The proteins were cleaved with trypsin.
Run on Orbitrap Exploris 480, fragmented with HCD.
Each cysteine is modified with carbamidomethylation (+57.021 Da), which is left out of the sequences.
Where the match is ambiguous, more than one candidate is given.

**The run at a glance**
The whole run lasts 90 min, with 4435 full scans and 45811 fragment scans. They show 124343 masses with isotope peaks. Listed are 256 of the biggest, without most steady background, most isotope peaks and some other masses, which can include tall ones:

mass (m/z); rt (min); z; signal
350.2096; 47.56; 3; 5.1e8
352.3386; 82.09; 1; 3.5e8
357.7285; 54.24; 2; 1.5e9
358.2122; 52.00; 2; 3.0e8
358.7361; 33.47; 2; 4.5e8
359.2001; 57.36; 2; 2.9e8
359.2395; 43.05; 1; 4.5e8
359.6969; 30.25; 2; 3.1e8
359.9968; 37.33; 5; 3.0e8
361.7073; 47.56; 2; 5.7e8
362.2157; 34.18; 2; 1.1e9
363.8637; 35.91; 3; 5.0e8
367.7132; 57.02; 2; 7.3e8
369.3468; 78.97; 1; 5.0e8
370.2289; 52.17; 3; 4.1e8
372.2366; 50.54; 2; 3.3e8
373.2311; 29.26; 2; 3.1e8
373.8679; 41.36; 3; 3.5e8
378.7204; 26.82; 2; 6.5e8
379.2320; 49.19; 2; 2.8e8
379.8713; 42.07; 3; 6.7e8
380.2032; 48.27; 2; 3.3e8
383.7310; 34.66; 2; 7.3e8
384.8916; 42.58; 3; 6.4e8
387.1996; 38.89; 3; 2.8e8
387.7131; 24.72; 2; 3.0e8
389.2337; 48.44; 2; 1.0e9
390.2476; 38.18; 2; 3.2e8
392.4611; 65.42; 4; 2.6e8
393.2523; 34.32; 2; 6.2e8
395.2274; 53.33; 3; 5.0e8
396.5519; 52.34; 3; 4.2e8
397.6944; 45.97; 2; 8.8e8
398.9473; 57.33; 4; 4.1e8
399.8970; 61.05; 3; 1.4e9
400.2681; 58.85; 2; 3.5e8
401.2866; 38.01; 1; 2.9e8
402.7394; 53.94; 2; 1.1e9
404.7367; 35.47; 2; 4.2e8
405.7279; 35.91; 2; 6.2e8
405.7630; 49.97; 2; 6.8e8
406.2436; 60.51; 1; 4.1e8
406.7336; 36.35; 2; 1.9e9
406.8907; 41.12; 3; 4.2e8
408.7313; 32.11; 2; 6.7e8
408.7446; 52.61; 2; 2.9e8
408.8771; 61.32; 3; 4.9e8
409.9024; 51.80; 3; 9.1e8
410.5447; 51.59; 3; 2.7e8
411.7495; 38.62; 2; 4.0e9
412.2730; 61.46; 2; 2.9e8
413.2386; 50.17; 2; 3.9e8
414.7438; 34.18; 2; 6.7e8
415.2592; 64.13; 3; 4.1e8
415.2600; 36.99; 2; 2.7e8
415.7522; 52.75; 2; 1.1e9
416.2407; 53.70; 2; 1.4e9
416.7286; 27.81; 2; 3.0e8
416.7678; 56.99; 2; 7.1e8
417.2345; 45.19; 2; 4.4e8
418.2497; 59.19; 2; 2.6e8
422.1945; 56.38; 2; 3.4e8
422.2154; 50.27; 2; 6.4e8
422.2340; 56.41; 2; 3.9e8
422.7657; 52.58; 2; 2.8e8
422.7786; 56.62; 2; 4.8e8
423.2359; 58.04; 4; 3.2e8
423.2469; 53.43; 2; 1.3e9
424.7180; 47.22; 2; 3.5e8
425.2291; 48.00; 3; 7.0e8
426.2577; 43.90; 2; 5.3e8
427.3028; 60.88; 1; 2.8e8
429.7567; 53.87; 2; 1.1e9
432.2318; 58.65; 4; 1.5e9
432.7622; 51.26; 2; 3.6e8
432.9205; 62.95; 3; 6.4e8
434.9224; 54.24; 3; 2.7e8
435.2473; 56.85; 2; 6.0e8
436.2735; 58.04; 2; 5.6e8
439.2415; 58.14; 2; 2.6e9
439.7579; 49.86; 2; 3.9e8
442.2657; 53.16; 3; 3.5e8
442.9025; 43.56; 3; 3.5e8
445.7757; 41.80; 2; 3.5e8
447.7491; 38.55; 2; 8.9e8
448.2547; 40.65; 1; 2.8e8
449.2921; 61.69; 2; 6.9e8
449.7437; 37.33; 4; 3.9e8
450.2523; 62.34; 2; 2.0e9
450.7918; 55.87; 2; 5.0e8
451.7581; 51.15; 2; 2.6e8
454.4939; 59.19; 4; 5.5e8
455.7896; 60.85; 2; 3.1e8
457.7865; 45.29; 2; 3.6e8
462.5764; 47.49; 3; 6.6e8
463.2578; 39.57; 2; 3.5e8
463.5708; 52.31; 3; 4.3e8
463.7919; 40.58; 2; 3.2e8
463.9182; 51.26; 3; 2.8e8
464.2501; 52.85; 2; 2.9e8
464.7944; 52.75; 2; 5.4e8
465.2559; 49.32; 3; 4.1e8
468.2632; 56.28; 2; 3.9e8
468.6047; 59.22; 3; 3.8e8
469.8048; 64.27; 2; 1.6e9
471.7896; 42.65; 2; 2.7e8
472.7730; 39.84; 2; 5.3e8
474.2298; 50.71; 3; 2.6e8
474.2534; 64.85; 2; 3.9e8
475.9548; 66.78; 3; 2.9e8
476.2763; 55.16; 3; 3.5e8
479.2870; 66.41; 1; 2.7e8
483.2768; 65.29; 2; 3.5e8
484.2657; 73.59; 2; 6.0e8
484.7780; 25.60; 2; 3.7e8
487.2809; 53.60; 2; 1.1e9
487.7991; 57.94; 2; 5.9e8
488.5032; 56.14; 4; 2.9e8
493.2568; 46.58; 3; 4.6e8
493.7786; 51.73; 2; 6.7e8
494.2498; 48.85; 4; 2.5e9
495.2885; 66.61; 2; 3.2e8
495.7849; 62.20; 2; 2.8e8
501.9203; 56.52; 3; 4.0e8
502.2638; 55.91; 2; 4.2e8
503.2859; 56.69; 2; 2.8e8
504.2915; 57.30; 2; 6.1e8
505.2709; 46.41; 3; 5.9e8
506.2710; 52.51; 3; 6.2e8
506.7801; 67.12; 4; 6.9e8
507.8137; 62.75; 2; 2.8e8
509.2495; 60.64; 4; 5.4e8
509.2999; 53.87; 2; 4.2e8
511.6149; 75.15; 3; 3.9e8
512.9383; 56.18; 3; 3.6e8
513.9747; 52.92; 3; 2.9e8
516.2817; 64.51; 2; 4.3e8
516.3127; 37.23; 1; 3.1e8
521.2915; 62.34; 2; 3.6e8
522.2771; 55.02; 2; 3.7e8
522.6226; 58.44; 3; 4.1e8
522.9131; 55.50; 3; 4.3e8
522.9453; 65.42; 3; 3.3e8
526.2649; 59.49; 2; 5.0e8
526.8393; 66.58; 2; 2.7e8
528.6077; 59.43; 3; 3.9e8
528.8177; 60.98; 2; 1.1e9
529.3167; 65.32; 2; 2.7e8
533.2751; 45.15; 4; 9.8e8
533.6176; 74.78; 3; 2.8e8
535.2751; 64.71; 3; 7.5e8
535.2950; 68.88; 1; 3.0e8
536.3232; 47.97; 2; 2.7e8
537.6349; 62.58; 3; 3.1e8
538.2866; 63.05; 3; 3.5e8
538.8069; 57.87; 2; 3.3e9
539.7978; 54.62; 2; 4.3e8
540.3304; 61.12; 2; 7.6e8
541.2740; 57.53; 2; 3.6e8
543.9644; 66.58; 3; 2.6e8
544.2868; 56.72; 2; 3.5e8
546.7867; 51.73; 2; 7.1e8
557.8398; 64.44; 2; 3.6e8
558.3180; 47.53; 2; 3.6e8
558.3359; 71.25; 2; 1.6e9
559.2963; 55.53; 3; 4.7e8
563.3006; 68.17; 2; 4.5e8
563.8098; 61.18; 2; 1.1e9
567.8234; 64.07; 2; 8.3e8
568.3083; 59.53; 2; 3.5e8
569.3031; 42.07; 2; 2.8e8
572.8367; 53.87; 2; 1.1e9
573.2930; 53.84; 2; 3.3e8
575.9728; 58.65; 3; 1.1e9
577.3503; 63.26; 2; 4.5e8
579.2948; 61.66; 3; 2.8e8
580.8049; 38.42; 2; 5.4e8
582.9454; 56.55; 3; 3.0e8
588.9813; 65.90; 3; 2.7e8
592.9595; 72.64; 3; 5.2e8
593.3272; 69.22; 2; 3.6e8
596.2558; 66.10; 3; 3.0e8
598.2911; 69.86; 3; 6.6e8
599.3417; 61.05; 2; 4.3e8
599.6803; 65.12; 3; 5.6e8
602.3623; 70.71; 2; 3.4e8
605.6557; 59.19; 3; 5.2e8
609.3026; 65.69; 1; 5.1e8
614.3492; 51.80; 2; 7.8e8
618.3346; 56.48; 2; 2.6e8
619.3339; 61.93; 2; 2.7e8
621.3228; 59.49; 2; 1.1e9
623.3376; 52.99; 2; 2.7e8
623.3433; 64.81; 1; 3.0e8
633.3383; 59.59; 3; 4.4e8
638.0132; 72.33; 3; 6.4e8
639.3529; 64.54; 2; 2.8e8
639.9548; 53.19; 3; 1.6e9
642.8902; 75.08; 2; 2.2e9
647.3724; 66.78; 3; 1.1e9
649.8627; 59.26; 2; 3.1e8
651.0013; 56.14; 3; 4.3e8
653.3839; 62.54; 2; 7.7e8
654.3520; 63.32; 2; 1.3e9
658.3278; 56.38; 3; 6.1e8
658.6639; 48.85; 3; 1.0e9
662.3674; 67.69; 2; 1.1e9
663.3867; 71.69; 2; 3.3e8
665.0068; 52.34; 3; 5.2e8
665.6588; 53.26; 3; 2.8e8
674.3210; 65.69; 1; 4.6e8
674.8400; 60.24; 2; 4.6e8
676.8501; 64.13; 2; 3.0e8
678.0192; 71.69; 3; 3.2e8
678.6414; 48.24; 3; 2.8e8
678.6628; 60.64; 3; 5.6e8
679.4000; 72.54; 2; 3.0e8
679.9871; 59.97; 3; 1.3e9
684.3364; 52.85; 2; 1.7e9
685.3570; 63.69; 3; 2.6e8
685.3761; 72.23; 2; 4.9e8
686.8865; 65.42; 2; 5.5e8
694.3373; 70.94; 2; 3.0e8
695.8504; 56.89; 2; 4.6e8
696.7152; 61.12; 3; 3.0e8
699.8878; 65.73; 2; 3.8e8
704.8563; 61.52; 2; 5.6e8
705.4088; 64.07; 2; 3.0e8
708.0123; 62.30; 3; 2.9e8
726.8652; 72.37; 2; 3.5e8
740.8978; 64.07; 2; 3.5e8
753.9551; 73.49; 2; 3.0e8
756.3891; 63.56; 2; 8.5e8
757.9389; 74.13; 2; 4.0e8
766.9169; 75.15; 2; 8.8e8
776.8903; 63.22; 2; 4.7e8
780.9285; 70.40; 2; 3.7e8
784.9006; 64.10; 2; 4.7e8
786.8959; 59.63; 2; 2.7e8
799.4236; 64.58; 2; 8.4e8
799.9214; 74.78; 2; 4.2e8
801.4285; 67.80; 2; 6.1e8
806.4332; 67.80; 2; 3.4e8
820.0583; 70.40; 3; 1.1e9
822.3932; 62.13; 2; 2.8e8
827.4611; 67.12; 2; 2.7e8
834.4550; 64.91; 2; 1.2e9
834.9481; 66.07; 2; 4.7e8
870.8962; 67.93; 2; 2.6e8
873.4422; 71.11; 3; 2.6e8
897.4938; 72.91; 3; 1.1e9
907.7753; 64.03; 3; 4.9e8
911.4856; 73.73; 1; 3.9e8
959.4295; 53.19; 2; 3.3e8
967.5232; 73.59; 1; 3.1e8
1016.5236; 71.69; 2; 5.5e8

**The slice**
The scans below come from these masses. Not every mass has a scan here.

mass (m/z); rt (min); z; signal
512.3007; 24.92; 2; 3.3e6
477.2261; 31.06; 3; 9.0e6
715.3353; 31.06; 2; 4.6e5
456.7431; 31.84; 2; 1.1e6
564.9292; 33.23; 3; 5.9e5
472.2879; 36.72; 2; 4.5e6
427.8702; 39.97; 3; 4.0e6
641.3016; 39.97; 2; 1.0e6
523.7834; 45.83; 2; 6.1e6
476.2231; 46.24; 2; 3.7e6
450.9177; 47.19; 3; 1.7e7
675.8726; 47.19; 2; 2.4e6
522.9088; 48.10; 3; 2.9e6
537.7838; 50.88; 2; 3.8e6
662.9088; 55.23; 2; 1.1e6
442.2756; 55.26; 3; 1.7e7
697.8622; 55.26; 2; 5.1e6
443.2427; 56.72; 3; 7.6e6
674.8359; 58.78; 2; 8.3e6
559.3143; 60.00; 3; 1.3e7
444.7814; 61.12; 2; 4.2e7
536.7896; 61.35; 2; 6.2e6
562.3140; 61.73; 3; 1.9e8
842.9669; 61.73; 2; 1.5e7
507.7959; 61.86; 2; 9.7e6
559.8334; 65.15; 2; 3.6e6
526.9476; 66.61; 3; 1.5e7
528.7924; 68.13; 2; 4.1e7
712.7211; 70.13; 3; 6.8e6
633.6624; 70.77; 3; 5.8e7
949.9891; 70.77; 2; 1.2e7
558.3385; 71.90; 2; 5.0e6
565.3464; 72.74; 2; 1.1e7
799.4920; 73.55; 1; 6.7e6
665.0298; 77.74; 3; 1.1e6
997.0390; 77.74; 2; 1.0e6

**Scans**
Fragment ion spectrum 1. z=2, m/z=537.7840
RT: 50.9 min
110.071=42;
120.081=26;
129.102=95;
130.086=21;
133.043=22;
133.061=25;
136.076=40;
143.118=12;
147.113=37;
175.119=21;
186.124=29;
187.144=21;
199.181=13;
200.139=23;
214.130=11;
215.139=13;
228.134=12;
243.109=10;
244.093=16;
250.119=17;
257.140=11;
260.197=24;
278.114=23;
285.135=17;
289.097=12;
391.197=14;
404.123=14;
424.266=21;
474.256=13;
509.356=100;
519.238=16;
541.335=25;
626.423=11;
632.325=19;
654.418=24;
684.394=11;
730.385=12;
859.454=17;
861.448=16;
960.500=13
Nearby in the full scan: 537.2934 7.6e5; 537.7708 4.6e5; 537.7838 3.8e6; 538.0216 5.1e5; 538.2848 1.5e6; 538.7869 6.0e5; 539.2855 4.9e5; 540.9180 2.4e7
First choice: KLEGLICQN
ID confidence: very likely
Lower-ranked matches: none
Explained peaks:
Imm-C(cam) 133.043
y1 133.061
y2-H2O 243.109
y2-NH3 244.093
y3-NH3 404.123
b5 541.335
a6 626.423
b6 654.418

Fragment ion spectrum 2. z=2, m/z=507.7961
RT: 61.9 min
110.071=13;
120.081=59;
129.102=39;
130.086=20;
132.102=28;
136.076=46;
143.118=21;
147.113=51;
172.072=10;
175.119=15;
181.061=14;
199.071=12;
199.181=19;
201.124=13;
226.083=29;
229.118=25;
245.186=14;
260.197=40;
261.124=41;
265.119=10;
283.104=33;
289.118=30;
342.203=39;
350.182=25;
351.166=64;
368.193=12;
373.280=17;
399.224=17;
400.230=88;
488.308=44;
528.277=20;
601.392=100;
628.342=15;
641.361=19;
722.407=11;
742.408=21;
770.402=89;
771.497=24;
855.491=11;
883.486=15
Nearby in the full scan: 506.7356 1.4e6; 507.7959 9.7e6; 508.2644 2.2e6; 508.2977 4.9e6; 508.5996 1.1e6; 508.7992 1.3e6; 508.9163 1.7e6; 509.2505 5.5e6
First choice: ENGIIDIIK
ID confidence: near certain
Lower-ranked matches: none
Explained peaks:
y1-H2O 129.102
y1-NH3 130.086
y1 147.113
b2-H2O 226.083
y2 260.197
b3-H2O 283.104
IID internal 342.203
y3 373.280
GIID internal 399.224
y4 488.308
y5 601.392
y7 771.497

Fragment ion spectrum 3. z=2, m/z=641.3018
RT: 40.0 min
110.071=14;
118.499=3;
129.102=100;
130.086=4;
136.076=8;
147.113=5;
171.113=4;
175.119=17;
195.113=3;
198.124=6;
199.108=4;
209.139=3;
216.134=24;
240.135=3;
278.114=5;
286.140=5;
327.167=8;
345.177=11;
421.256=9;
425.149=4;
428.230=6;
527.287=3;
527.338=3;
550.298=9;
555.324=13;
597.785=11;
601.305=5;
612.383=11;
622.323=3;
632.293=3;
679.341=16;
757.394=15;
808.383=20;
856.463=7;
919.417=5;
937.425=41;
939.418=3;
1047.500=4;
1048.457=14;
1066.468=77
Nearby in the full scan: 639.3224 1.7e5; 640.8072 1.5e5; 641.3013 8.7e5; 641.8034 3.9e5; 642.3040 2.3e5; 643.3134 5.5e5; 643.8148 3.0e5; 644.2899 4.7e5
First choice: SKEEEEEFVR
ID confidence: near certain
Lower-ranked matches: none
Explained peaks:
y1 175.119
b2-H2O 198.124
b2-NH3 199.108
b2 216.134
b3-H2O 327.167
b3 345.177
y3 421.256
y4 550.298
y9++ 597.785
precursor-H2O++ 632.293
y5 679.341
y6 808.383
y7-H2O 919.417
y7 937.425
y8-H2O 1048.457
y8 1066.468

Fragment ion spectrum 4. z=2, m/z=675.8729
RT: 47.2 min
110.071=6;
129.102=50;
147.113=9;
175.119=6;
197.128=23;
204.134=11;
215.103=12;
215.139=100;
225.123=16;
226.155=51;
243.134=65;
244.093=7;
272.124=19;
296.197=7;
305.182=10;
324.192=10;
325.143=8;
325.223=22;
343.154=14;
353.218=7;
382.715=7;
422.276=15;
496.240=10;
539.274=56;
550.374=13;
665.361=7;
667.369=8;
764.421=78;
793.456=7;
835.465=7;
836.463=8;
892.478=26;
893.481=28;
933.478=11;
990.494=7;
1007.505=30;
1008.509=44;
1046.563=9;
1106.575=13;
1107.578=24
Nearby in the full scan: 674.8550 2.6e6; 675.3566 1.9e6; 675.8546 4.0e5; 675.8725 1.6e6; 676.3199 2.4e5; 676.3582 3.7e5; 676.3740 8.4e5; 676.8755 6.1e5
First choice: ITNRYEGVLTGK
ID confidence: very likely
Lower-ranked matches: none
Explained peaks:
y1-H2O 129.102
y1 147.113
b2-H2O 197.128
y2 204.134
b2 215.139
y3 305.182
b8 933.478
b9 1046.563

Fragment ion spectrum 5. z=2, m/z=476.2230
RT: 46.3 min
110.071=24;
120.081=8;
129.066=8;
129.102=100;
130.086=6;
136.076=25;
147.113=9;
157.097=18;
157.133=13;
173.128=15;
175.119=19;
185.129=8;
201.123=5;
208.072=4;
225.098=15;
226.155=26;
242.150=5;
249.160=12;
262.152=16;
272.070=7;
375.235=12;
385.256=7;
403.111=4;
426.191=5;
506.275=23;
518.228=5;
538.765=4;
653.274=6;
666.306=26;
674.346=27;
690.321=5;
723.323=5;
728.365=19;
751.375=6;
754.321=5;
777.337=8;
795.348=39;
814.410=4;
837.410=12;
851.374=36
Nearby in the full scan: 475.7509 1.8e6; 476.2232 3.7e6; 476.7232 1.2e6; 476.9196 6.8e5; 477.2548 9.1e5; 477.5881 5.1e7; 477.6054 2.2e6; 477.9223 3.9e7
First choice: GVECMISR
ID confidence: near certain
Lower-ranked matches: none
Explained peaks:
a2 129.102
b2 157.097
IS-CO internal 173.128
y1 175.119
IS internal 201.123
y2 262.152
y3 375.235
y4 506.275
y5 666.306
y6 795.348

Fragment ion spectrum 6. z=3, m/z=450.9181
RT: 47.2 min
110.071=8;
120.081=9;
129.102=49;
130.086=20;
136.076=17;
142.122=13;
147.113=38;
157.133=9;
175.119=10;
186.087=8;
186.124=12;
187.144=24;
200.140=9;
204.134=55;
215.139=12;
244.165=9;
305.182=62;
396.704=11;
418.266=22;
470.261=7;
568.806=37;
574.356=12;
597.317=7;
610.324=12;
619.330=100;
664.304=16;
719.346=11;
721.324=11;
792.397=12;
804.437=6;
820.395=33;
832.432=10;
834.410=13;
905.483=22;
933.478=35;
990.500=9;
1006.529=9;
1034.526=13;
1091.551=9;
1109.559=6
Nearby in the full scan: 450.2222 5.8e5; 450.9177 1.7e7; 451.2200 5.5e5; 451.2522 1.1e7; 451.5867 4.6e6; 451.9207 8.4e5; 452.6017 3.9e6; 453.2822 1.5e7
The same neutral mass as scan 4, in a different charge state and at about the same time. Recurring here: scan 4's b2, b8, y1, y2 and y3.
First choice: ITNRYEGVLTGK
ID confidence: near certain
Lower-ranked matches: none
Explained peaks:
y1-H2O 129.102
y1-NH3 130.086
Imm-Y 136.076
y1 147.113
y2-H2O 186.124
a2 187.144
y2 204.134
b2 215.139
y3 305.182
y4 418.266
y10++ 568.806
y6 574.356
y11-H2O++ 610.324
y11++ 619.330
b7 834.410
a8 905.483
b8 933.478

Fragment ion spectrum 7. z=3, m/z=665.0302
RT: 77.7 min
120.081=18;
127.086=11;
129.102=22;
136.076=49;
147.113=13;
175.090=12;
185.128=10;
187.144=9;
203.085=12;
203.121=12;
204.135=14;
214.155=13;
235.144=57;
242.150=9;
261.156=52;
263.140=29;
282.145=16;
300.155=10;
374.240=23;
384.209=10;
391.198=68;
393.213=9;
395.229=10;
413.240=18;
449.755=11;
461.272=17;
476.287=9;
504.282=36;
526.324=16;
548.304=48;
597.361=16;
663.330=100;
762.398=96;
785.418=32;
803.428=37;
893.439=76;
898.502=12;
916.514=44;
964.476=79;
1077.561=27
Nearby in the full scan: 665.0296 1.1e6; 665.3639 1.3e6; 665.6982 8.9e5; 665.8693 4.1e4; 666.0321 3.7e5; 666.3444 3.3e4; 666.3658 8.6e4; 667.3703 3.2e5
First choice: YVQIPTTLLAMVDSSIGGK
ID confidence: near certain
Lower-ranked matches: none
Explained peaks:
y1-H2O 129.102
Imm-Y 136.076
y1 147.113
AM-CO internal 175.090
LA internal 185.128
AM internal 203.085
y2 204.135
QI-CO internal 214.155
a2 235.144
QI internal 242.150
y3 261.156
b2 263.140
PTT-H2O internal 282.145
PTT internal 300.155
y4 374.240
b3 391.198
IPTT internal 413.240
y5 461.272
a4 476.287
b4 504.282
PTTLL internal 526.324
y6 548.304
PTTLLA internal 597.361
y7 663.330
y8 762.398
b7-H2O 785.418
b7 803.428
y9 893.439
b8-H2O 898.502
b8 916.514
y10 964.476
y11 1077.561

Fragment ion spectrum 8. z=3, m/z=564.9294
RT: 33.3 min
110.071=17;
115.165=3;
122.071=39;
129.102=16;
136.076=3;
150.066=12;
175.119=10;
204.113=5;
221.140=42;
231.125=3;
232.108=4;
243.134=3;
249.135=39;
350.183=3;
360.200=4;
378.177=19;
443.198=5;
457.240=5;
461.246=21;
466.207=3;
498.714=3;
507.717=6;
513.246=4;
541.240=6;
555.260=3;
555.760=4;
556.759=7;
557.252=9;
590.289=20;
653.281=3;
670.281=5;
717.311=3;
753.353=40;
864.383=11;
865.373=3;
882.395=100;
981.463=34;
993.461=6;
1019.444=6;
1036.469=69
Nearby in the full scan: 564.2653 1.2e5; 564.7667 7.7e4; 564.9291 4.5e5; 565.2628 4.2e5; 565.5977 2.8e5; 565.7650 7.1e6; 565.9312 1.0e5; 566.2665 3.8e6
First choice: KHTAAHDYDHEQQL
ID confidence: toss-up
Lower-ranked matches: none
Explained peaks:
Imm-H 110.071
Imm-Y 136.076
y2-NH3 243.134
b2-NH3 249.135
b3-NH3 350.183
b11++ 653.281
b12++ 717.311

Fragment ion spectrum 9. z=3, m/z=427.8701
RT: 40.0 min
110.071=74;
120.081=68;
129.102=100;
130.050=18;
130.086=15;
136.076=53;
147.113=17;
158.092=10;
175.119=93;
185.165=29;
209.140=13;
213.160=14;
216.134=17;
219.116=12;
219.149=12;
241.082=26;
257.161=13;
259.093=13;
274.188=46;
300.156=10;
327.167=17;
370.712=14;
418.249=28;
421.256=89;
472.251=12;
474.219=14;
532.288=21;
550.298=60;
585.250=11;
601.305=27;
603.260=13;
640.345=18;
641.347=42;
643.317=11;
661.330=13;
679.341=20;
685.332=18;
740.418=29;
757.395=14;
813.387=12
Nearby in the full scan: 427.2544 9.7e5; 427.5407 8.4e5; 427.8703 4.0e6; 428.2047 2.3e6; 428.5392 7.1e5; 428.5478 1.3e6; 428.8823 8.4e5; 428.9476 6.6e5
Same neutral mass as scan 3, at another charge and at about the same time. Shared peaks include scan 3's b2, y1, y3, y4 and y5.
First choice: SKEEEEEFVR
ID confidence: near certain
Lower-ranked matches: none
Explained peaks:
Imm-F 120.081
y1-NH3 158.092
y1 175.119
b2 216.134
EE-H2O internal 241.082
y2-NH3 257.161
EE internal 259.093
y2 274.188
b3-H2O 327.167
y3 421.256
b4 474.219
y4-H2O 532.288
y4 550.298
b5-H2O 585.250
b5 603.260
y5-H2O 661.330
y5 679.341

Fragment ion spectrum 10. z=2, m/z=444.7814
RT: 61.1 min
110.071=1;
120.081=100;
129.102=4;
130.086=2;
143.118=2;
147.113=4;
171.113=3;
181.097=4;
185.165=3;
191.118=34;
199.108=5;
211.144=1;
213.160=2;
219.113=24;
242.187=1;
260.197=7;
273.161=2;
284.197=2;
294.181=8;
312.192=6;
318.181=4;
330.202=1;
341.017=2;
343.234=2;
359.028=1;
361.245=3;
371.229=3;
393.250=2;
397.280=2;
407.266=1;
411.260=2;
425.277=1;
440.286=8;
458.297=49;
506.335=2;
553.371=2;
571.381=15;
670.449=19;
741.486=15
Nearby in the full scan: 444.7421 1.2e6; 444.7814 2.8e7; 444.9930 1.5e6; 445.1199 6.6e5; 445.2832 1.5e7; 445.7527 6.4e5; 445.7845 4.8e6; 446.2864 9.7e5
First choice: FAVLPTIK
ID confidence: near certain
Lower-ranked matches: none
Explained peaks:
Imm-F 120.081
y1-H2O 129.102
y1-NH3 130.086
AV-CO internal 143.118
y1 147.113
AV internal 171.113
PT-H2O internal 181.097
VL-CO internal 185.165
a2 191.118
PT internal 199.108
LP internal 211.144
VL internal 213.160
b2 219.113
y2-H2O 242.187
y2 260.197
AVL internal 284.197
LPT-H2O internal 294.181
LPT internal 312.192
b3 318.181
y3-H2O 343.234
y3 361.245
VLPT internal 411.260
LPTI internal 425.277
y4-H2O 440.286
y4 458.297
y5-H2O 553.371
y5 571.381
y6 670.449
y7 741.486

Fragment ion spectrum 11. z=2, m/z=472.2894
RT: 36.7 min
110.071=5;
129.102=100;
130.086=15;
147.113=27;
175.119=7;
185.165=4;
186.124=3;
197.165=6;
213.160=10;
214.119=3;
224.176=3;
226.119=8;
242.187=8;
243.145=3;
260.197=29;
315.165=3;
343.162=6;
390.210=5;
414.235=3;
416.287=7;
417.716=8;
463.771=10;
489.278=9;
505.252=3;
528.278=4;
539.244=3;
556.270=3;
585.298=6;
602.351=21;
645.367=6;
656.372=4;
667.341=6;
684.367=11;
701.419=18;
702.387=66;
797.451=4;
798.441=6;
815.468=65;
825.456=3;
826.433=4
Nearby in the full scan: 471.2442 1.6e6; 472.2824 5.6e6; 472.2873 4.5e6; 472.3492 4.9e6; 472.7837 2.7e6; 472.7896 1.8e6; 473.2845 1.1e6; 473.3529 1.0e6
First choice: KLGGVVGASR
ID confidence: near certain
Lower-ranked matches: none
Explained peaks:
y1 175.119
GGV internal 214.119
b2-H2O 224.176
b2 242.187
VGAS internal 315.165
y4 390.210
precursor-NH3++ 463.771
y5 489.278
y7 645.367
y8 702.387
y9-NH3 798.441
y9 815.468
Probably mixed in: KNVGEGVLK/2 at m/z 472.28, with y1 147.113, b2 243.145, y2 260.197, y4 416.287, b5 528.278, b6 585.298, y6 602.351, b7 684.367, y7 701.419, b8 797.451

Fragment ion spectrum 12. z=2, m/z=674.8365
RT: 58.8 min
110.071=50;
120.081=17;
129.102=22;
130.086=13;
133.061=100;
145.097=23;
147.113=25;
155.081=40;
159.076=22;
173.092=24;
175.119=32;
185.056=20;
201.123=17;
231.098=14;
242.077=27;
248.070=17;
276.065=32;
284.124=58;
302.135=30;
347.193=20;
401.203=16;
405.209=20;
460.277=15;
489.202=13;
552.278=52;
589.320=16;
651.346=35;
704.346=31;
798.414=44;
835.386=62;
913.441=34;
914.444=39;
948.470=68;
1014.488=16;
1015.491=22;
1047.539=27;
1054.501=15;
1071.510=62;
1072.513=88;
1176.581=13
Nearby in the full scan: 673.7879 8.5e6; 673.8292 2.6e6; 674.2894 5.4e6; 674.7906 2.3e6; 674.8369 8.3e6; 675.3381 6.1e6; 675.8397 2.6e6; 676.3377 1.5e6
First choice: ATEVLMDELAEK
ID confidence: near certain
Lower-ranked matches: none
Explained peaks:
y1-H2O 129.102
y1-NH3 130.086
a2 145.097
y1 147.113
b2-H2O 155.081
b2 173.092
b3-H2O 284.124
b3 302.135
y3 347.193
b4 401.203
y4 460.277
LMDE internal 489.202
y5 589.320
y6 704.346
y7 835.386
y8 948.470
y9 1047.539
y10 1176.581

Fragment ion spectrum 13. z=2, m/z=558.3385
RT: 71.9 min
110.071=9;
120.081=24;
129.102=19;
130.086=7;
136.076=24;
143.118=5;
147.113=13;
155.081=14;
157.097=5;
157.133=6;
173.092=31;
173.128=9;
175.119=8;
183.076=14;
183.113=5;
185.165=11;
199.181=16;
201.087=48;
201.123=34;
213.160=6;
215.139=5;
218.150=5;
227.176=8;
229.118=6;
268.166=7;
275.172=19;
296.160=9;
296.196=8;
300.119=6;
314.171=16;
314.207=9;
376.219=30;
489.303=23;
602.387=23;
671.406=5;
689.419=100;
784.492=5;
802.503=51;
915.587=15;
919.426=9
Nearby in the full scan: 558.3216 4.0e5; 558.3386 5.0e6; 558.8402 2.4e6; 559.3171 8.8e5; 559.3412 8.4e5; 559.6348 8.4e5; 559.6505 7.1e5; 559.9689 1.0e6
First choice: EALLSLLTGAK
ID confidence: near certain
Lower-ranked matches: none
Explained peaks:
y1-H2O 129.102
y1-NH3 130.086
y1 147.113
a2 173.092
b2-H2O 183.076
LL-CO internal 199.181
b2 201.087
y2-NH3 201.123
LT internal 215.139
y2 218.150
LL internal 227.176
y3 275.172
b3-H2O 296.160
LLS-H2O internal 296.196
b3 314.171
LLS internal 314.207
y4 376.219
y5 489.303
y6 602.387
y7-H2O 671.406
y7 689.419
y8-H2O 784.492
y8 802.503
y9 915.587

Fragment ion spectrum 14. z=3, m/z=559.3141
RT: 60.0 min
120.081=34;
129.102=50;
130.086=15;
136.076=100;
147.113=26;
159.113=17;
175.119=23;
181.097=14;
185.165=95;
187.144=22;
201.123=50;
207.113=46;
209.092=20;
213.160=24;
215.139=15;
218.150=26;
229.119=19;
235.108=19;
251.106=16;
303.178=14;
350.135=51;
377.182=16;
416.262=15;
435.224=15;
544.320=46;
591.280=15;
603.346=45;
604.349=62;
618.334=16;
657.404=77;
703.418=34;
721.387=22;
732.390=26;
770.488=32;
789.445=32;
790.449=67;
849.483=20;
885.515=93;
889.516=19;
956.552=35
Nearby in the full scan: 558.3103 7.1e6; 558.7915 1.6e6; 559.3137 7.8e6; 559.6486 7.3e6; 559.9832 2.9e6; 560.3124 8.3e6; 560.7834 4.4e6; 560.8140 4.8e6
First choice: VIDLGTDIKAEGFVAK
ID confidence: very likely
Lower-ranked matches: none
Explained peaks:
Imm-F 120.081
y1-H2O 129.102
y1-NH3 130.086
y1 147.113
y3++ 159.113
a2 185.165
y2-NH3 201.123
b2 213.160
y2 218.150
y12++ 618.334
y7 721.387
y14++ 732.390
y8 849.483

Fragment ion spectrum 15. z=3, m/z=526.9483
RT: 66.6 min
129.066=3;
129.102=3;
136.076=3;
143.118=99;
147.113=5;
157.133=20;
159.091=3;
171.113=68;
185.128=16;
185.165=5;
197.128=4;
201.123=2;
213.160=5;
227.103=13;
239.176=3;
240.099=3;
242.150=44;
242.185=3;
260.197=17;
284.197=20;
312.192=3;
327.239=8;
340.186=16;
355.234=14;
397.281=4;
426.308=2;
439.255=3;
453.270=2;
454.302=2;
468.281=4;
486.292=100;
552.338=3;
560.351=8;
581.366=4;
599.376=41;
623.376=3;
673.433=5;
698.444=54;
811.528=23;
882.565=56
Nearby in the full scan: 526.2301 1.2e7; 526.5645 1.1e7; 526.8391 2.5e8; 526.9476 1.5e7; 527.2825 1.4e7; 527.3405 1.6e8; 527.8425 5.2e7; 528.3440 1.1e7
First choice: EQDIYAWIGSLRK
ID confidence: toss-up
Lower-ranked matches: none
Explained peaks:
y1-H2O 129.102
Imm-Y 136.076
y1 147.113
Imm-W 159.091
b2-H2O 240.099
y5 560.351
y6 673.433
Probably mixed in: AVALVLPELK/2 at m/z 526.84, with b2 171.113, b3 242.150, y2 260.197, b4 355.234, b5 454.302, y4 486.292, y5 599.376, y6 698.444, y7 811.528, y8 882.565

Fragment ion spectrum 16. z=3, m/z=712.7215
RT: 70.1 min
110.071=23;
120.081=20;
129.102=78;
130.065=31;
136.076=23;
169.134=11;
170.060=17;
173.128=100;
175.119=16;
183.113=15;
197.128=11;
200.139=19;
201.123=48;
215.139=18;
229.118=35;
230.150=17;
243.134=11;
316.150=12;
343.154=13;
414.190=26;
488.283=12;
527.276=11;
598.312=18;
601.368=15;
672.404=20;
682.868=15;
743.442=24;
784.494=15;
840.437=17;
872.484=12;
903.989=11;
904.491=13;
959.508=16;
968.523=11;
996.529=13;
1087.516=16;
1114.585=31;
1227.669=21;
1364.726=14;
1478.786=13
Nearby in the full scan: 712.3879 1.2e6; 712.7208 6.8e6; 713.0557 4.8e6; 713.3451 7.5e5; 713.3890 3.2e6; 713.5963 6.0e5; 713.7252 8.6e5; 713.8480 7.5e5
First choice: SLQDTILHINQEAALEIAR as its M+1 isotope
ID confidence: near certain
Lower-ranked matches: none
Explained peaks:
Imm-H 110.071
a2 173.128
y1 175.119
b2-H2O 183.113
TI-H2O internal 197.128
b2 201.123
TI internal 215.139
LE internal 243.134
y4 488.283
y5 601.368
y6 672.404
y12++ 682.868
y7 743.442
y8 872.484
y16++ 903.989
y16++ M+1 904.491
y17-NH3++ 959.508
y10 1114.585
y11 1227.669
y12 1364.726

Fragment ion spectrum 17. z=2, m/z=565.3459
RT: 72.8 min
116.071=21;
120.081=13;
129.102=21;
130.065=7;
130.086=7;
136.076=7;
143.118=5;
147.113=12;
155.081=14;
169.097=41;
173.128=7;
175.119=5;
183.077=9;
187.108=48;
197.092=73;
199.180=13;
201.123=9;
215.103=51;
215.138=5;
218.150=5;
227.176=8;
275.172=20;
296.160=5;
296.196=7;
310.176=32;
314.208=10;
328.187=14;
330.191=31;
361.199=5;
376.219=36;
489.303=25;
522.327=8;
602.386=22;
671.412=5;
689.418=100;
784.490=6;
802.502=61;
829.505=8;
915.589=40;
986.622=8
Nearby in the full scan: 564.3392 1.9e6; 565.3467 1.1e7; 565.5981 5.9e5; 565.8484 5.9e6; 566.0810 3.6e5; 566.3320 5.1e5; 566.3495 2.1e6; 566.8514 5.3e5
Relative to scan 13, the neutral mass is about 14.01 Da heavier. Recurring here: scan 13's y2, y3, y4, y5, y6, y7, y8 and y9. Shifted by that mass: that scan's b2 to 215.103, b3 to 328.187.
First choice: E[+14.0157]ALLSLLTGAK
ID confidence: very likely
Lower-ranked matches: none
Explained peaks:
a1 116.071
y1-H2O 129.102
y1-NH3 130.086
y1 147.113
a2 187.108
b2-H2O 197.092
LL-CO internal 199.180
y2-NH3 201.123
b2 215.103
LT internal 215.138
y2 218.150
LL internal 227.176
y3 275.172
LLS-H2O internal 296.196
b3-H2O 310.176
LLS internal 314.208
b3 328.187
y4 376.219
y5 489.303
y6 602.386
y7-H2O 671.412
y7 689.418
y8-H2O 784.490
y8 802.502
y9 915.589
y10 986.622

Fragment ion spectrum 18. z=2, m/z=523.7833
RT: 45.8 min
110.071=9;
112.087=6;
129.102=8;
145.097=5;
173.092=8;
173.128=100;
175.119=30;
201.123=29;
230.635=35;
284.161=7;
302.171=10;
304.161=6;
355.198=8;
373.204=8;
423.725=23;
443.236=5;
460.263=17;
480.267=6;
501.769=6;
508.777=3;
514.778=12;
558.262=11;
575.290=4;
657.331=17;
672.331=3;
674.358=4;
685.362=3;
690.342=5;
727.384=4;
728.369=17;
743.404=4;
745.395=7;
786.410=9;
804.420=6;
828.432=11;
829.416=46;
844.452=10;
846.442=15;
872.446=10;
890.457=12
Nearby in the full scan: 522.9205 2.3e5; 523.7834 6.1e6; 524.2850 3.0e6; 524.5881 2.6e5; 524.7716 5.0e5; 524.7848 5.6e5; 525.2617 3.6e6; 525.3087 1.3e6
First choice: SITAVDRER
ID confidence: near certain
Lower-ranked matches: none
Explained peaks:
Imm-R-NH3 112.087
TA-CO internal 145.097
TA internal 173.092
a2 173.128
y1 175.119
b2 201.123
b3-H2O 284.161
b3 302.171
y2 304.161
b4-H2O 355.198
b4 373.204
y7++ 423.725
y3-NH3 443.236
y3 460.263
y8++ 480.267
precursor-H2O++ 514.778
y4-NH3 558.262
y4 575.290
y5-NH3 657.331
y5 674.358
y6-H2O 727.384
y6-NH3 728.369
b7 743.404
y6 745.395
y7-H2O 828.432
y7-NH3 829.416
a8 844.452
y7 846.442
b8 872.446

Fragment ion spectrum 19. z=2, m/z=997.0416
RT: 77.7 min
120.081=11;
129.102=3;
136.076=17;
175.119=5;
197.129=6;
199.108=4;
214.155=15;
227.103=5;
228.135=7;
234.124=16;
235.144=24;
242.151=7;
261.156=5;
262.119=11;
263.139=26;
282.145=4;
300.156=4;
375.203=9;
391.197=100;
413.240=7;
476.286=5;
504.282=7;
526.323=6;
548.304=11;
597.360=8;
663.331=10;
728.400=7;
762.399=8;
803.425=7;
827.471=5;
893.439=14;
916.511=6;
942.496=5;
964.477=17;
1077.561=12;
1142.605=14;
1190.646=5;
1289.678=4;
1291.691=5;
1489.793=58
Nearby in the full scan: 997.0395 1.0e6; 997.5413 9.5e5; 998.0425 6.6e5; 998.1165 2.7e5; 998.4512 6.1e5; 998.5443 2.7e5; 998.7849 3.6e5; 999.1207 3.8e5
Same neutral mass as scan 7, at another charge and at about the same time. Shared peaks include that scan's b8, y3, y6, y7, y8, y9, y10 and y11.
First choice: YVQIPTTLLAMVDSSIGGK
ID confidence: near certain
Lower-ranked matches: none
Explained peaks:
y1-H2O 129.102
Imm-Y 136.076
PT internal 199.108
QI-CO internal 214.155
VQ internal 228.135
a2 235.144
QI internal 242.151
y3 261.156
b2 263.139
PTT-H2O internal 282.145
PTT internal 300.156
b3 391.197
IPTT internal 413.240
a4 476.286
b4 504.282
PTTLL internal 526.323
y6 548.304
PTTLLA internal 597.360
y7 663.331
y8 762.399
b7 803.425
y9 893.439
b8 916.511
y10 964.477
y11 1077.561
y12 1190.646
y13 1291.691
y15 1489.793

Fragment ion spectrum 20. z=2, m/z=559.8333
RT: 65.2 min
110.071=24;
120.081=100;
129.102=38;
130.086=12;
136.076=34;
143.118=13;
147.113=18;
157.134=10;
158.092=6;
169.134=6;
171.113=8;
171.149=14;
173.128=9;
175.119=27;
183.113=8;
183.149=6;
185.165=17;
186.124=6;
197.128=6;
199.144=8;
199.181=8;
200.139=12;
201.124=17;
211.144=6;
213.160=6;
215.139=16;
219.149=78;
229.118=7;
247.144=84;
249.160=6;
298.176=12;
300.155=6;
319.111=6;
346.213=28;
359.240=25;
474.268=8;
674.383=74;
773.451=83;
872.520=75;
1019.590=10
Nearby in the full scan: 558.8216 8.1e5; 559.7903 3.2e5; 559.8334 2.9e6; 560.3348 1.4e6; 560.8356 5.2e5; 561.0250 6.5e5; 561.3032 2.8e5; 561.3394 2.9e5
First choice: VFVVISDALR
ID confidence: near certain
Lower-ranked matches: none
Explained peaks:
Imm-F 120.081
y1-NH3 158.092
VV-CO internal 171.149
IS-CO internal 173.128
y1 175.119
IS-H2O internal 183.113
VI-CO internal 185.165
VV internal 199.144
IS internal 201.124
VI internal 213.160
a2 219.149
b2 247.144
DAL internal 300.155
b3 346.213
y3 359.240
y4 474.268
y6 674.383
y7 773.451
y8 872.520
y9 1019.590

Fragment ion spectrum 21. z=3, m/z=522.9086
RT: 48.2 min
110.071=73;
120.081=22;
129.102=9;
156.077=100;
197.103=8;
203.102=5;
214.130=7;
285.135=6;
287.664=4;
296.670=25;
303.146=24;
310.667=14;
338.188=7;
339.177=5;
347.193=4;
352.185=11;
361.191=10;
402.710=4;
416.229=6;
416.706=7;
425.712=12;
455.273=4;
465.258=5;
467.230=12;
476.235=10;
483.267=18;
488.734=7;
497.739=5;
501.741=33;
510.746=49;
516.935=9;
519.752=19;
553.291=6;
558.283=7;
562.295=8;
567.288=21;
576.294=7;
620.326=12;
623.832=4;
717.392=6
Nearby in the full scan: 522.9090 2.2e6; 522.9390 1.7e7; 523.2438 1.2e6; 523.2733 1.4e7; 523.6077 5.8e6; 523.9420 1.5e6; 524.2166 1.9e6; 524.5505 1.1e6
First choice: unassigned

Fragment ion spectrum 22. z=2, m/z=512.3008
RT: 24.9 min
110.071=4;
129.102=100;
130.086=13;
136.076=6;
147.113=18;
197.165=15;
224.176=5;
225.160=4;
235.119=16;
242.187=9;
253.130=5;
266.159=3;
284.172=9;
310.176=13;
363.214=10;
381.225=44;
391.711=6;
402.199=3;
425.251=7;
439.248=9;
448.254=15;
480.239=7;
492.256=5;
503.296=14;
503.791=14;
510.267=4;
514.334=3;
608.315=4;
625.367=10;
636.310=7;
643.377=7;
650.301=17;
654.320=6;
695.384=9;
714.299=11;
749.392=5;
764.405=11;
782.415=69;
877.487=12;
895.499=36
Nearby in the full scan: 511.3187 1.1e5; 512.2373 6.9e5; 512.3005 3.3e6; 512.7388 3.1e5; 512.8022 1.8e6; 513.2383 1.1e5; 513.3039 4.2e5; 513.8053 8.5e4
First choice: KLSGKEPHK
ID confidence: near certain
Lower-ranked matches: none
Explained peaks:
Imm-H 110.071
y1-H2O 129.102
y1-NH3 130.086
y1 147.113
b2-H2O 224.176
b2-NH3 225.160
PH internal 235.119
b2 242.187
y2-H2O 266.159
y2 284.172
y3-H2O 363.214
y3 381.225
y7++ 391.711
SGKE internal 402.199
b8++ 439.248
y8++ 448.254
y4-H2O 492.256
precursor-H2O++ 503.296
precursor-NH3++ 503.791
y4 510.267
b5 514.334
b6-H2O 625.367
b6 643.377
y6 695.384
y7-H2O 764.405
y7 782.415
b8 877.487
y8 895.499

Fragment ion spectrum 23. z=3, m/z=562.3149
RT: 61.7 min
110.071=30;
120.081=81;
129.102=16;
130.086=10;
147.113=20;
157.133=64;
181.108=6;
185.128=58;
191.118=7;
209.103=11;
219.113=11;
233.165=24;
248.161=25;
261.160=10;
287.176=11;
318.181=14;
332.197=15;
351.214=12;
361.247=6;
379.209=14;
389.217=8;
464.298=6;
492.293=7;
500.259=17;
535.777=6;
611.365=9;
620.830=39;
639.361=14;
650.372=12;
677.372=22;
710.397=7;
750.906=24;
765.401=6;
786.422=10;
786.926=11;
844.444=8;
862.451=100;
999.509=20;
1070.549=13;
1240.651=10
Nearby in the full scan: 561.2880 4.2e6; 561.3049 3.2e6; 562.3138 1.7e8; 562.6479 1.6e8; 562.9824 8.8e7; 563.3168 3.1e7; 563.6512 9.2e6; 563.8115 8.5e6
First choice: IAFLGLAHPDTSTLTK
ID confidence: near certain
Lower-ranked matches: none
Explained peaks:
Imm-H 110.071
Imm-F 120.081
y1-H2O 129.102
y1-NH3 130.086
y1 147.113
a2 157.133
AH-CO internal 181.108
b2 185.128
AF-CO internal 191.118
AH internal 209.103
AF internal 219.113
FL-CO internal 233.165
y2 248.161
FL internal 261.160
FLG internal 318.181
b3 332.197
y3 361.247
GLAH internal 379.209
AFLG internal 389.217
y9++ 500.259
y10++ 535.777
y12++ 620.830
y6 650.372
y13++ 677.372
y14++ 750.906
y7 765.401
y15++ 786.422
y15++ M+1 786.926
y8-H2O 844.444
y8 862.451
y9 999.509
y10 1070.549
y12 1240.651

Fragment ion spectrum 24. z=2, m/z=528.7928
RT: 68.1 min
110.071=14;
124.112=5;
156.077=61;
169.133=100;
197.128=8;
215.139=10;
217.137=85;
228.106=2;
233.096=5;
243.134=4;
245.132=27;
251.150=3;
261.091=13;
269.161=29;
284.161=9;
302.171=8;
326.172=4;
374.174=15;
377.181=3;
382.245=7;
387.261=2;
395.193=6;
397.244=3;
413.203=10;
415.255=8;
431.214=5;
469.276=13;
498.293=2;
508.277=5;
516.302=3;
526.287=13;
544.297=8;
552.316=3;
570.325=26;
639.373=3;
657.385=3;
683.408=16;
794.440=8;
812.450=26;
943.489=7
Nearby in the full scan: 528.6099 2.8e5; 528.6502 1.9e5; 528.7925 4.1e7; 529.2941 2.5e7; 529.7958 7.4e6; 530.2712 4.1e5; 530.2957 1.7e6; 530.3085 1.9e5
First choice: LMEITSLLH
ID confidence: near certain
Lower-ranked matches: none
Explained peaks:
Imm-H 110.071
y1 156.077
IT-H2O internal 197.128
IT internal 215.139
a2 217.137
ME-CO internal 233.096
EI internal 243.134
b2 245.132
y2-H2O 251.150
ME internal 261.091
y2 269.161
ITS-H2O internal 284.161
ITS internal 302.171
b3 374.174
y3 382.245
ITSL internal 415.255
EITS internal 431.214
y4 469.276
y5-H2O 552.316
y5 570.325
y6 683.408
y7-H2O 794.440
y7 812.450
y8 943.489

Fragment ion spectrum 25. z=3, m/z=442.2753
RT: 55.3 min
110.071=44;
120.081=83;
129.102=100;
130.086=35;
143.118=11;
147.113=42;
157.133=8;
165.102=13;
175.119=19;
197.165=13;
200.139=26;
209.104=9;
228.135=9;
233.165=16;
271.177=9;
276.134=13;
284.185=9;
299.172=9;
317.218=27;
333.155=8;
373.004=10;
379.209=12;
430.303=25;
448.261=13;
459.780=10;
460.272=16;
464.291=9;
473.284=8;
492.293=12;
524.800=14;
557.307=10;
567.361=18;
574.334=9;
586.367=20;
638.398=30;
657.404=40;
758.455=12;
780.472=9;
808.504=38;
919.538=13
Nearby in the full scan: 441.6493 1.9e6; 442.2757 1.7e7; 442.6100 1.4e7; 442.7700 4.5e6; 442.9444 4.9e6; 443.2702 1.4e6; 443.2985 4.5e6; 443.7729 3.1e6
First choice: KLFQGIAHIGIK
ID confidence: near certain
Lower-ranked matches: none
Explained peaks:
Imm-H 110.071
Imm-F 120.081
y1-H2O 129.102
y1-NH3 130.086
y1 147.113
AH internal 209.104
FQ internal 276.134
y5++ 284.185
QGI internal 299.172
y3 317.218
FQG internal 333.155
GIAH internal 379.209
y4 430.303
b8++ 448.261
y9-NH3++ 460.272
b10-NH3++ 524.800
b5-NH3 557.307
y5 567.361
b5 574.334
y6 638.398
b7 758.455
y8 808.504
y9-NH3 919.538

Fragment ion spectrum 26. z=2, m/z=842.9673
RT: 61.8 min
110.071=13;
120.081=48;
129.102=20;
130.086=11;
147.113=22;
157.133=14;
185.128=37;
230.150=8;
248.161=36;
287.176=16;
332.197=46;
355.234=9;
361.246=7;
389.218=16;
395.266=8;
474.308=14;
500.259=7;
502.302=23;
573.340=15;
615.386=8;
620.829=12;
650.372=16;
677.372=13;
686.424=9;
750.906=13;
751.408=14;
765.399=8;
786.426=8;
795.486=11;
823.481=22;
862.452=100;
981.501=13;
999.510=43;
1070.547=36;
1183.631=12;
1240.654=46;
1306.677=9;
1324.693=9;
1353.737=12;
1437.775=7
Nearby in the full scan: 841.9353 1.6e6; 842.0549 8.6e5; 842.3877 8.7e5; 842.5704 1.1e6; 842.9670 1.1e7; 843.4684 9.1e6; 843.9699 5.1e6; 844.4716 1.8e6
The same neutral mass as scan 23, in a different charge state and at about the same time. Recurring here: scan 23's y9, y9++, y10, y12, y12++, y13++, y14++ and y15++.
First choice: IAFLGLAHPDTSTLTK
ID confidence: near certain
Lower-ranked matches: none
Explained peaks:
Imm-H 110.071
Imm-F 120.081
y1-H2O 129.102
y1-NH3 130.086
y1 147.113
a2 157.133
b2 185.128
y2-H2O 230.150
y2 248.161
b3 332.197
LGLA internal 355.234
y3 361.246
AFLG internal 389.218
a5 474.308
y9++ 500.259
b5 502.302
b6 615.386
y12++ 620.829
y6 650.372
y13++ 677.372
b7 686.424
y14++ 750.906
y14++ M+1 751.408
y7 765.399
y15++ 786.426
a8 795.486
b8 823.481
y8 862.452
y9-H2O 981.501
y9 999.510
y10 1070.547
y11 1183.631
y12 1240.654
b13-H2O 1306.677
b13 1324.693
y13 1353.737
b14 1437.775

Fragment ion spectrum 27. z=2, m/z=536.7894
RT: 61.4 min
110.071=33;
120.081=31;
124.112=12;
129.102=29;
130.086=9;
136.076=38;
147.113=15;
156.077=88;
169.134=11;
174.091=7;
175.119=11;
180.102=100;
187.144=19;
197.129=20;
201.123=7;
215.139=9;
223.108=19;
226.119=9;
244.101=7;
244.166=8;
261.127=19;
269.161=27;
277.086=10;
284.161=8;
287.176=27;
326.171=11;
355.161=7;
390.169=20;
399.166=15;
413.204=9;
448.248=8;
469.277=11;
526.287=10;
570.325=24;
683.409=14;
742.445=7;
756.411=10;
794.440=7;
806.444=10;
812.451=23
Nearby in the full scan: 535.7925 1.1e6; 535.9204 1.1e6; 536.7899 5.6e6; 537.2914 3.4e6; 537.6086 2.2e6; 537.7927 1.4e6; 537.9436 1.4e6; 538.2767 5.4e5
Relative to scan 24, the neutral mass is about 15.99 Da heavier. Shared peaks include scan 24's y1, y2, y4, y5, y6 and y7. Shifted by that mass: scan 24's b2 to 261.127, b3 to 390.169.
First choice: LM[+15.9949]EITSLLH
ID confidence: near certain
Lower-ranked matches: none
Explained peaks:
Imm-H 110.071
y1 156.077
b2-CH4SO 197.129
b2 261.127
y2 269.161
b3-CH4SO 326.171
b3 390.169
y4 469.277
y5 570.325
y6 683.409
y7-H2O 794.440
y7 812.451

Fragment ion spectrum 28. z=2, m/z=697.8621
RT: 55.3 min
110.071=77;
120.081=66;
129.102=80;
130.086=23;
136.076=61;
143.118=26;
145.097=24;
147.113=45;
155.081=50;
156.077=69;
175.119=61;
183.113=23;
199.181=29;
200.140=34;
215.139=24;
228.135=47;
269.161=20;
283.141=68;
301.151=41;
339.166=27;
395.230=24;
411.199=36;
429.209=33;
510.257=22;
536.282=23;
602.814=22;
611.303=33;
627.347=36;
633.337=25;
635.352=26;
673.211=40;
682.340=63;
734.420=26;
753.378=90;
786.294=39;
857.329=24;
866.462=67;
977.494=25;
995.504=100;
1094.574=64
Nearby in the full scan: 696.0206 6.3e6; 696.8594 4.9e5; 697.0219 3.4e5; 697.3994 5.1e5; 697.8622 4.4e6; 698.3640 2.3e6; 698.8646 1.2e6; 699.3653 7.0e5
First choice: ATQVELAATDTFK
ID confidence: near certain
Lower-ranked matches: none
Explained peaks:
Imm-F 120.081
y1-H2O 129.102
y1-NH3 130.086
a2 145.097
y1 147.113
b2-H2O 155.081
QV-CO internal 200.140
QV internal 228.135
b3-H2O 283.141
b3 301.151
y3 395.230
y4 510.257
y11-H2O++ 602.814
y5 611.303
y6 682.340
y7 753.378
y8 866.462
y9-H2O 977.494
y9 995.504
y10 1094.574

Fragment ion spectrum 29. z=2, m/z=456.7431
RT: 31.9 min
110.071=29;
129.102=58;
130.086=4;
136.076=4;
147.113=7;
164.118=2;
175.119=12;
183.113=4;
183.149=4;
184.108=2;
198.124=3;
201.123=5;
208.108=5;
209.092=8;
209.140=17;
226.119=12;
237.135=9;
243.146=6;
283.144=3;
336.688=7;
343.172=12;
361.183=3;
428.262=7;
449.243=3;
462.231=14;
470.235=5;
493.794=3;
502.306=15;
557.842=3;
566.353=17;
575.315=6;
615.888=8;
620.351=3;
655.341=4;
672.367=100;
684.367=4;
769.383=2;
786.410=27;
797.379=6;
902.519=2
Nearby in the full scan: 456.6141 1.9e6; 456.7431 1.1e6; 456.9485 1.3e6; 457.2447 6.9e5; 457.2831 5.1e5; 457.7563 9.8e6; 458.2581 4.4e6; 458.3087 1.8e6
First choice: EVTIHGEK
ID confidence: very likely
Lower-ranked matches: none
Explained peaks:
Imm-H 110.071
y1-H2O 129.102
y1-NH3 130.086
y1 147.113
a2 201.123
y4 470.235
y6 684.367

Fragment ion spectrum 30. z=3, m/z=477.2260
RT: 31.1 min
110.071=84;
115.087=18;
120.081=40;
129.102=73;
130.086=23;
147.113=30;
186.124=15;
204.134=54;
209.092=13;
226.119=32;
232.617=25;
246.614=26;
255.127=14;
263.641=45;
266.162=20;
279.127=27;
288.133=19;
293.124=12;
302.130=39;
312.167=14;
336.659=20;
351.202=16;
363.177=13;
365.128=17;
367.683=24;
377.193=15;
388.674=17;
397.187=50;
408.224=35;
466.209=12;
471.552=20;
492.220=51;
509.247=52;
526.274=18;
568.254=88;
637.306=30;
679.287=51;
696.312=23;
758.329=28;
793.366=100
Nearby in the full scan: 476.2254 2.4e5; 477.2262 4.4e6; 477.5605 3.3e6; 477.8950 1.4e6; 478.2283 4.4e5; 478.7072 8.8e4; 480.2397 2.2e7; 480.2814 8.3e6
First choice: HKDQQPQCGFGK
ID confidence: near certain
Lower-ranked matches: none
Explained peaks:
Imm-H 110.071
Imm-F 120.081
y1-H2O 129.102
y1-NH3 130.086
y1 147.113
y2-H2O 186.124
y2 204.134
QP internal 226.119
b4-NH3++ 246.614
b4++ 255.127
b2 266.162
y3 351.202
b3-H2O 363.177
CGF internal 365.128
b6++ 367.683
y7-NH3++ 388.674
y7++ 397.187
y4 408.224
precursor-NH3+++ 471.552
b4-NH3 492.220
b4 509.247
y5 568.254
b5 637.306
y6-NH3 679.287
y6 696.312
y7 793.366

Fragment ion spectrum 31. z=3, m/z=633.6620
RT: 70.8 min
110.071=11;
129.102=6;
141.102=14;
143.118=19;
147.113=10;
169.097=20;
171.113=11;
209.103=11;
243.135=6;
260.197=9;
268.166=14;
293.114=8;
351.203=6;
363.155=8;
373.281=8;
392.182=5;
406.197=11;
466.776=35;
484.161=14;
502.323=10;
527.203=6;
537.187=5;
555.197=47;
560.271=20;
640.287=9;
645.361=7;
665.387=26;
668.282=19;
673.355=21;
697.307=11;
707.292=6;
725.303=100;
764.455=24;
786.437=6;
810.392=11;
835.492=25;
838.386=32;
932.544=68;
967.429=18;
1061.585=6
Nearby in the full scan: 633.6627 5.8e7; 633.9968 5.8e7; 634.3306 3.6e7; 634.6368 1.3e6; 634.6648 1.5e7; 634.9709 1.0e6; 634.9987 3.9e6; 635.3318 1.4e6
First choice: HACDALGLEPAVYELLK
ID confidence: near certain
Lower-ranked matches: none
Explained peaks:
Imm-H 110.071
y1-H2O 129.102
PA-CO internal 141.102
LG-CO internal 143.118
y1 147.113
PA internal 169.097
LG internal 171.113
b2 209.103
LE internal 243.135
y2 260.197
PAV internal 268.166
YE internal 293.114
b7++ 363.155
y3 373.281
VYE internal 392.182
YEL internal 406.197
y8++ 466.776
b4 484.161
y4 502.323
a5 527.203
b5-H2O 537.187
b5 555.197
PAVYE internal 560.271
a6 640.287
y5 665.387
b6 668.282
PAVYEL internal 673.355
a7 697.307
b7-H2O 707.292
b7 725.303
y6 764.455
a8 810.392
y7 835.492
b8 838.386
y8 932.544
b9 967.429
y9 1061.585

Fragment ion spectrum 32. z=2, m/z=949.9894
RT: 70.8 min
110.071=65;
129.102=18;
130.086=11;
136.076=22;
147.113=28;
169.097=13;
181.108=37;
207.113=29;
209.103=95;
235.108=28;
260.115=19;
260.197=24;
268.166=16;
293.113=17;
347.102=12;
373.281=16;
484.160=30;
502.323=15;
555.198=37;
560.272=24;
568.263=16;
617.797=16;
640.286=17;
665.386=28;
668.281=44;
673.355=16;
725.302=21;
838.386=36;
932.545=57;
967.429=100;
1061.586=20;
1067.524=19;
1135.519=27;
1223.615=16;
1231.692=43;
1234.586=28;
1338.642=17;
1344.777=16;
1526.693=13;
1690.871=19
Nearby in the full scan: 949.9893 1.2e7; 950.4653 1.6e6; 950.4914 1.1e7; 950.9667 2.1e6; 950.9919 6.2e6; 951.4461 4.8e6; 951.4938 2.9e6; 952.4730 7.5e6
Same neutral mass as scan 31, in a different charge state and at about the same time. Shared peaks include that scan's b9, y1, y2, y3, y4, y5, y8 and y9.
First choice: HACDALGLEPAVYELLK
ID confidence: near certain
Lower-ranked matches: none
Explained peaks:
Imm-H 110.071
y1-H2O 129.102
y1-NH3 130.086
Imm-Y 136.076
y1 147.113
PA internal 169.097
a2 181.108
b2 209.103
y2 260.197
PAV internal 268.166
YE internal 293.113
ACD internal 347.102
y3 373.281
b4 484.160
y4 502.323
b5 555.198
PAVYE internal 560.272
b11++ 568.263
b12++ 617.797
a6 640.286
y5 665.386
b6 668.281
PAVYEL internal 673.355
b7 725.302
b8 838.386
y8 932.545
b9 967.429
y9 1061.586
b11 1135.519
y11 1231.692
b12 1234.586
y12 1344.777
b14 1526.693
y15 1690.871

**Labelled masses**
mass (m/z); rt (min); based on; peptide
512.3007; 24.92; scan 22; KLSGKEPHK
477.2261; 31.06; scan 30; HKDQQPQCGFGK
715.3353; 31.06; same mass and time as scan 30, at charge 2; HKDQQPQCGFGK
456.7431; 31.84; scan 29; EVTIHGEK
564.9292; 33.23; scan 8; KHTAAHDYDHEQQL (uncertain)
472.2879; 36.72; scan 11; KLGGVVGASR
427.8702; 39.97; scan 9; SKEEEEEFVR
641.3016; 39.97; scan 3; SKEEEEEFVR
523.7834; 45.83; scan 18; SITAVDRER
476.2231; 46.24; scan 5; GVECMISR
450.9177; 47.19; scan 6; ITNRYEGVLTGK
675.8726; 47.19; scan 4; ITNRYEGVLTGK
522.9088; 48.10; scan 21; unlabelled
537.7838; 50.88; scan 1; KLEGLICQN
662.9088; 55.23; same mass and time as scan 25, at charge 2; KLFQGIAHIGIK
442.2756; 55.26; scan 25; KLFQGIAHIGIK
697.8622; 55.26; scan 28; ATQVELAATDTFK
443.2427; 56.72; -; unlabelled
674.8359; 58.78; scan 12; ATEVLMDELAEK
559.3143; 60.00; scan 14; VIDLGTDIKAEGFVAK
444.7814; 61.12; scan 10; FAVLPTIK
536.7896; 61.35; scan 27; LM[+15.9949]EITSLLH
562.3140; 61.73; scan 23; IAFLGLAHPDTSTLTK
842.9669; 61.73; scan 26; IAFLGLAHPDTSTLTK
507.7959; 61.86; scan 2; ENGIIDIIK
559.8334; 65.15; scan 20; VFVVISDALR
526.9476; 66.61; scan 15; EQDIYAWIGSLRK (uncertain)
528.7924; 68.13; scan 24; LMEITSLLH
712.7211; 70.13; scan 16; SLQDTILHINQEAALEIAR as its M+1 isotope
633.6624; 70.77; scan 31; HACDALGLEPAVYELLK
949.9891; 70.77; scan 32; HACDALGLEPAVYELLK
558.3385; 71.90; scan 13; EALLSLLTGAK
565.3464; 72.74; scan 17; E[+14.0157]ALLSLLTGAK
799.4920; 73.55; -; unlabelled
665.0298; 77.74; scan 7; YVQIPTTLLAMVDSSIGGK
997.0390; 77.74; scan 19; YVQIPTTLLAMVDSSIGGK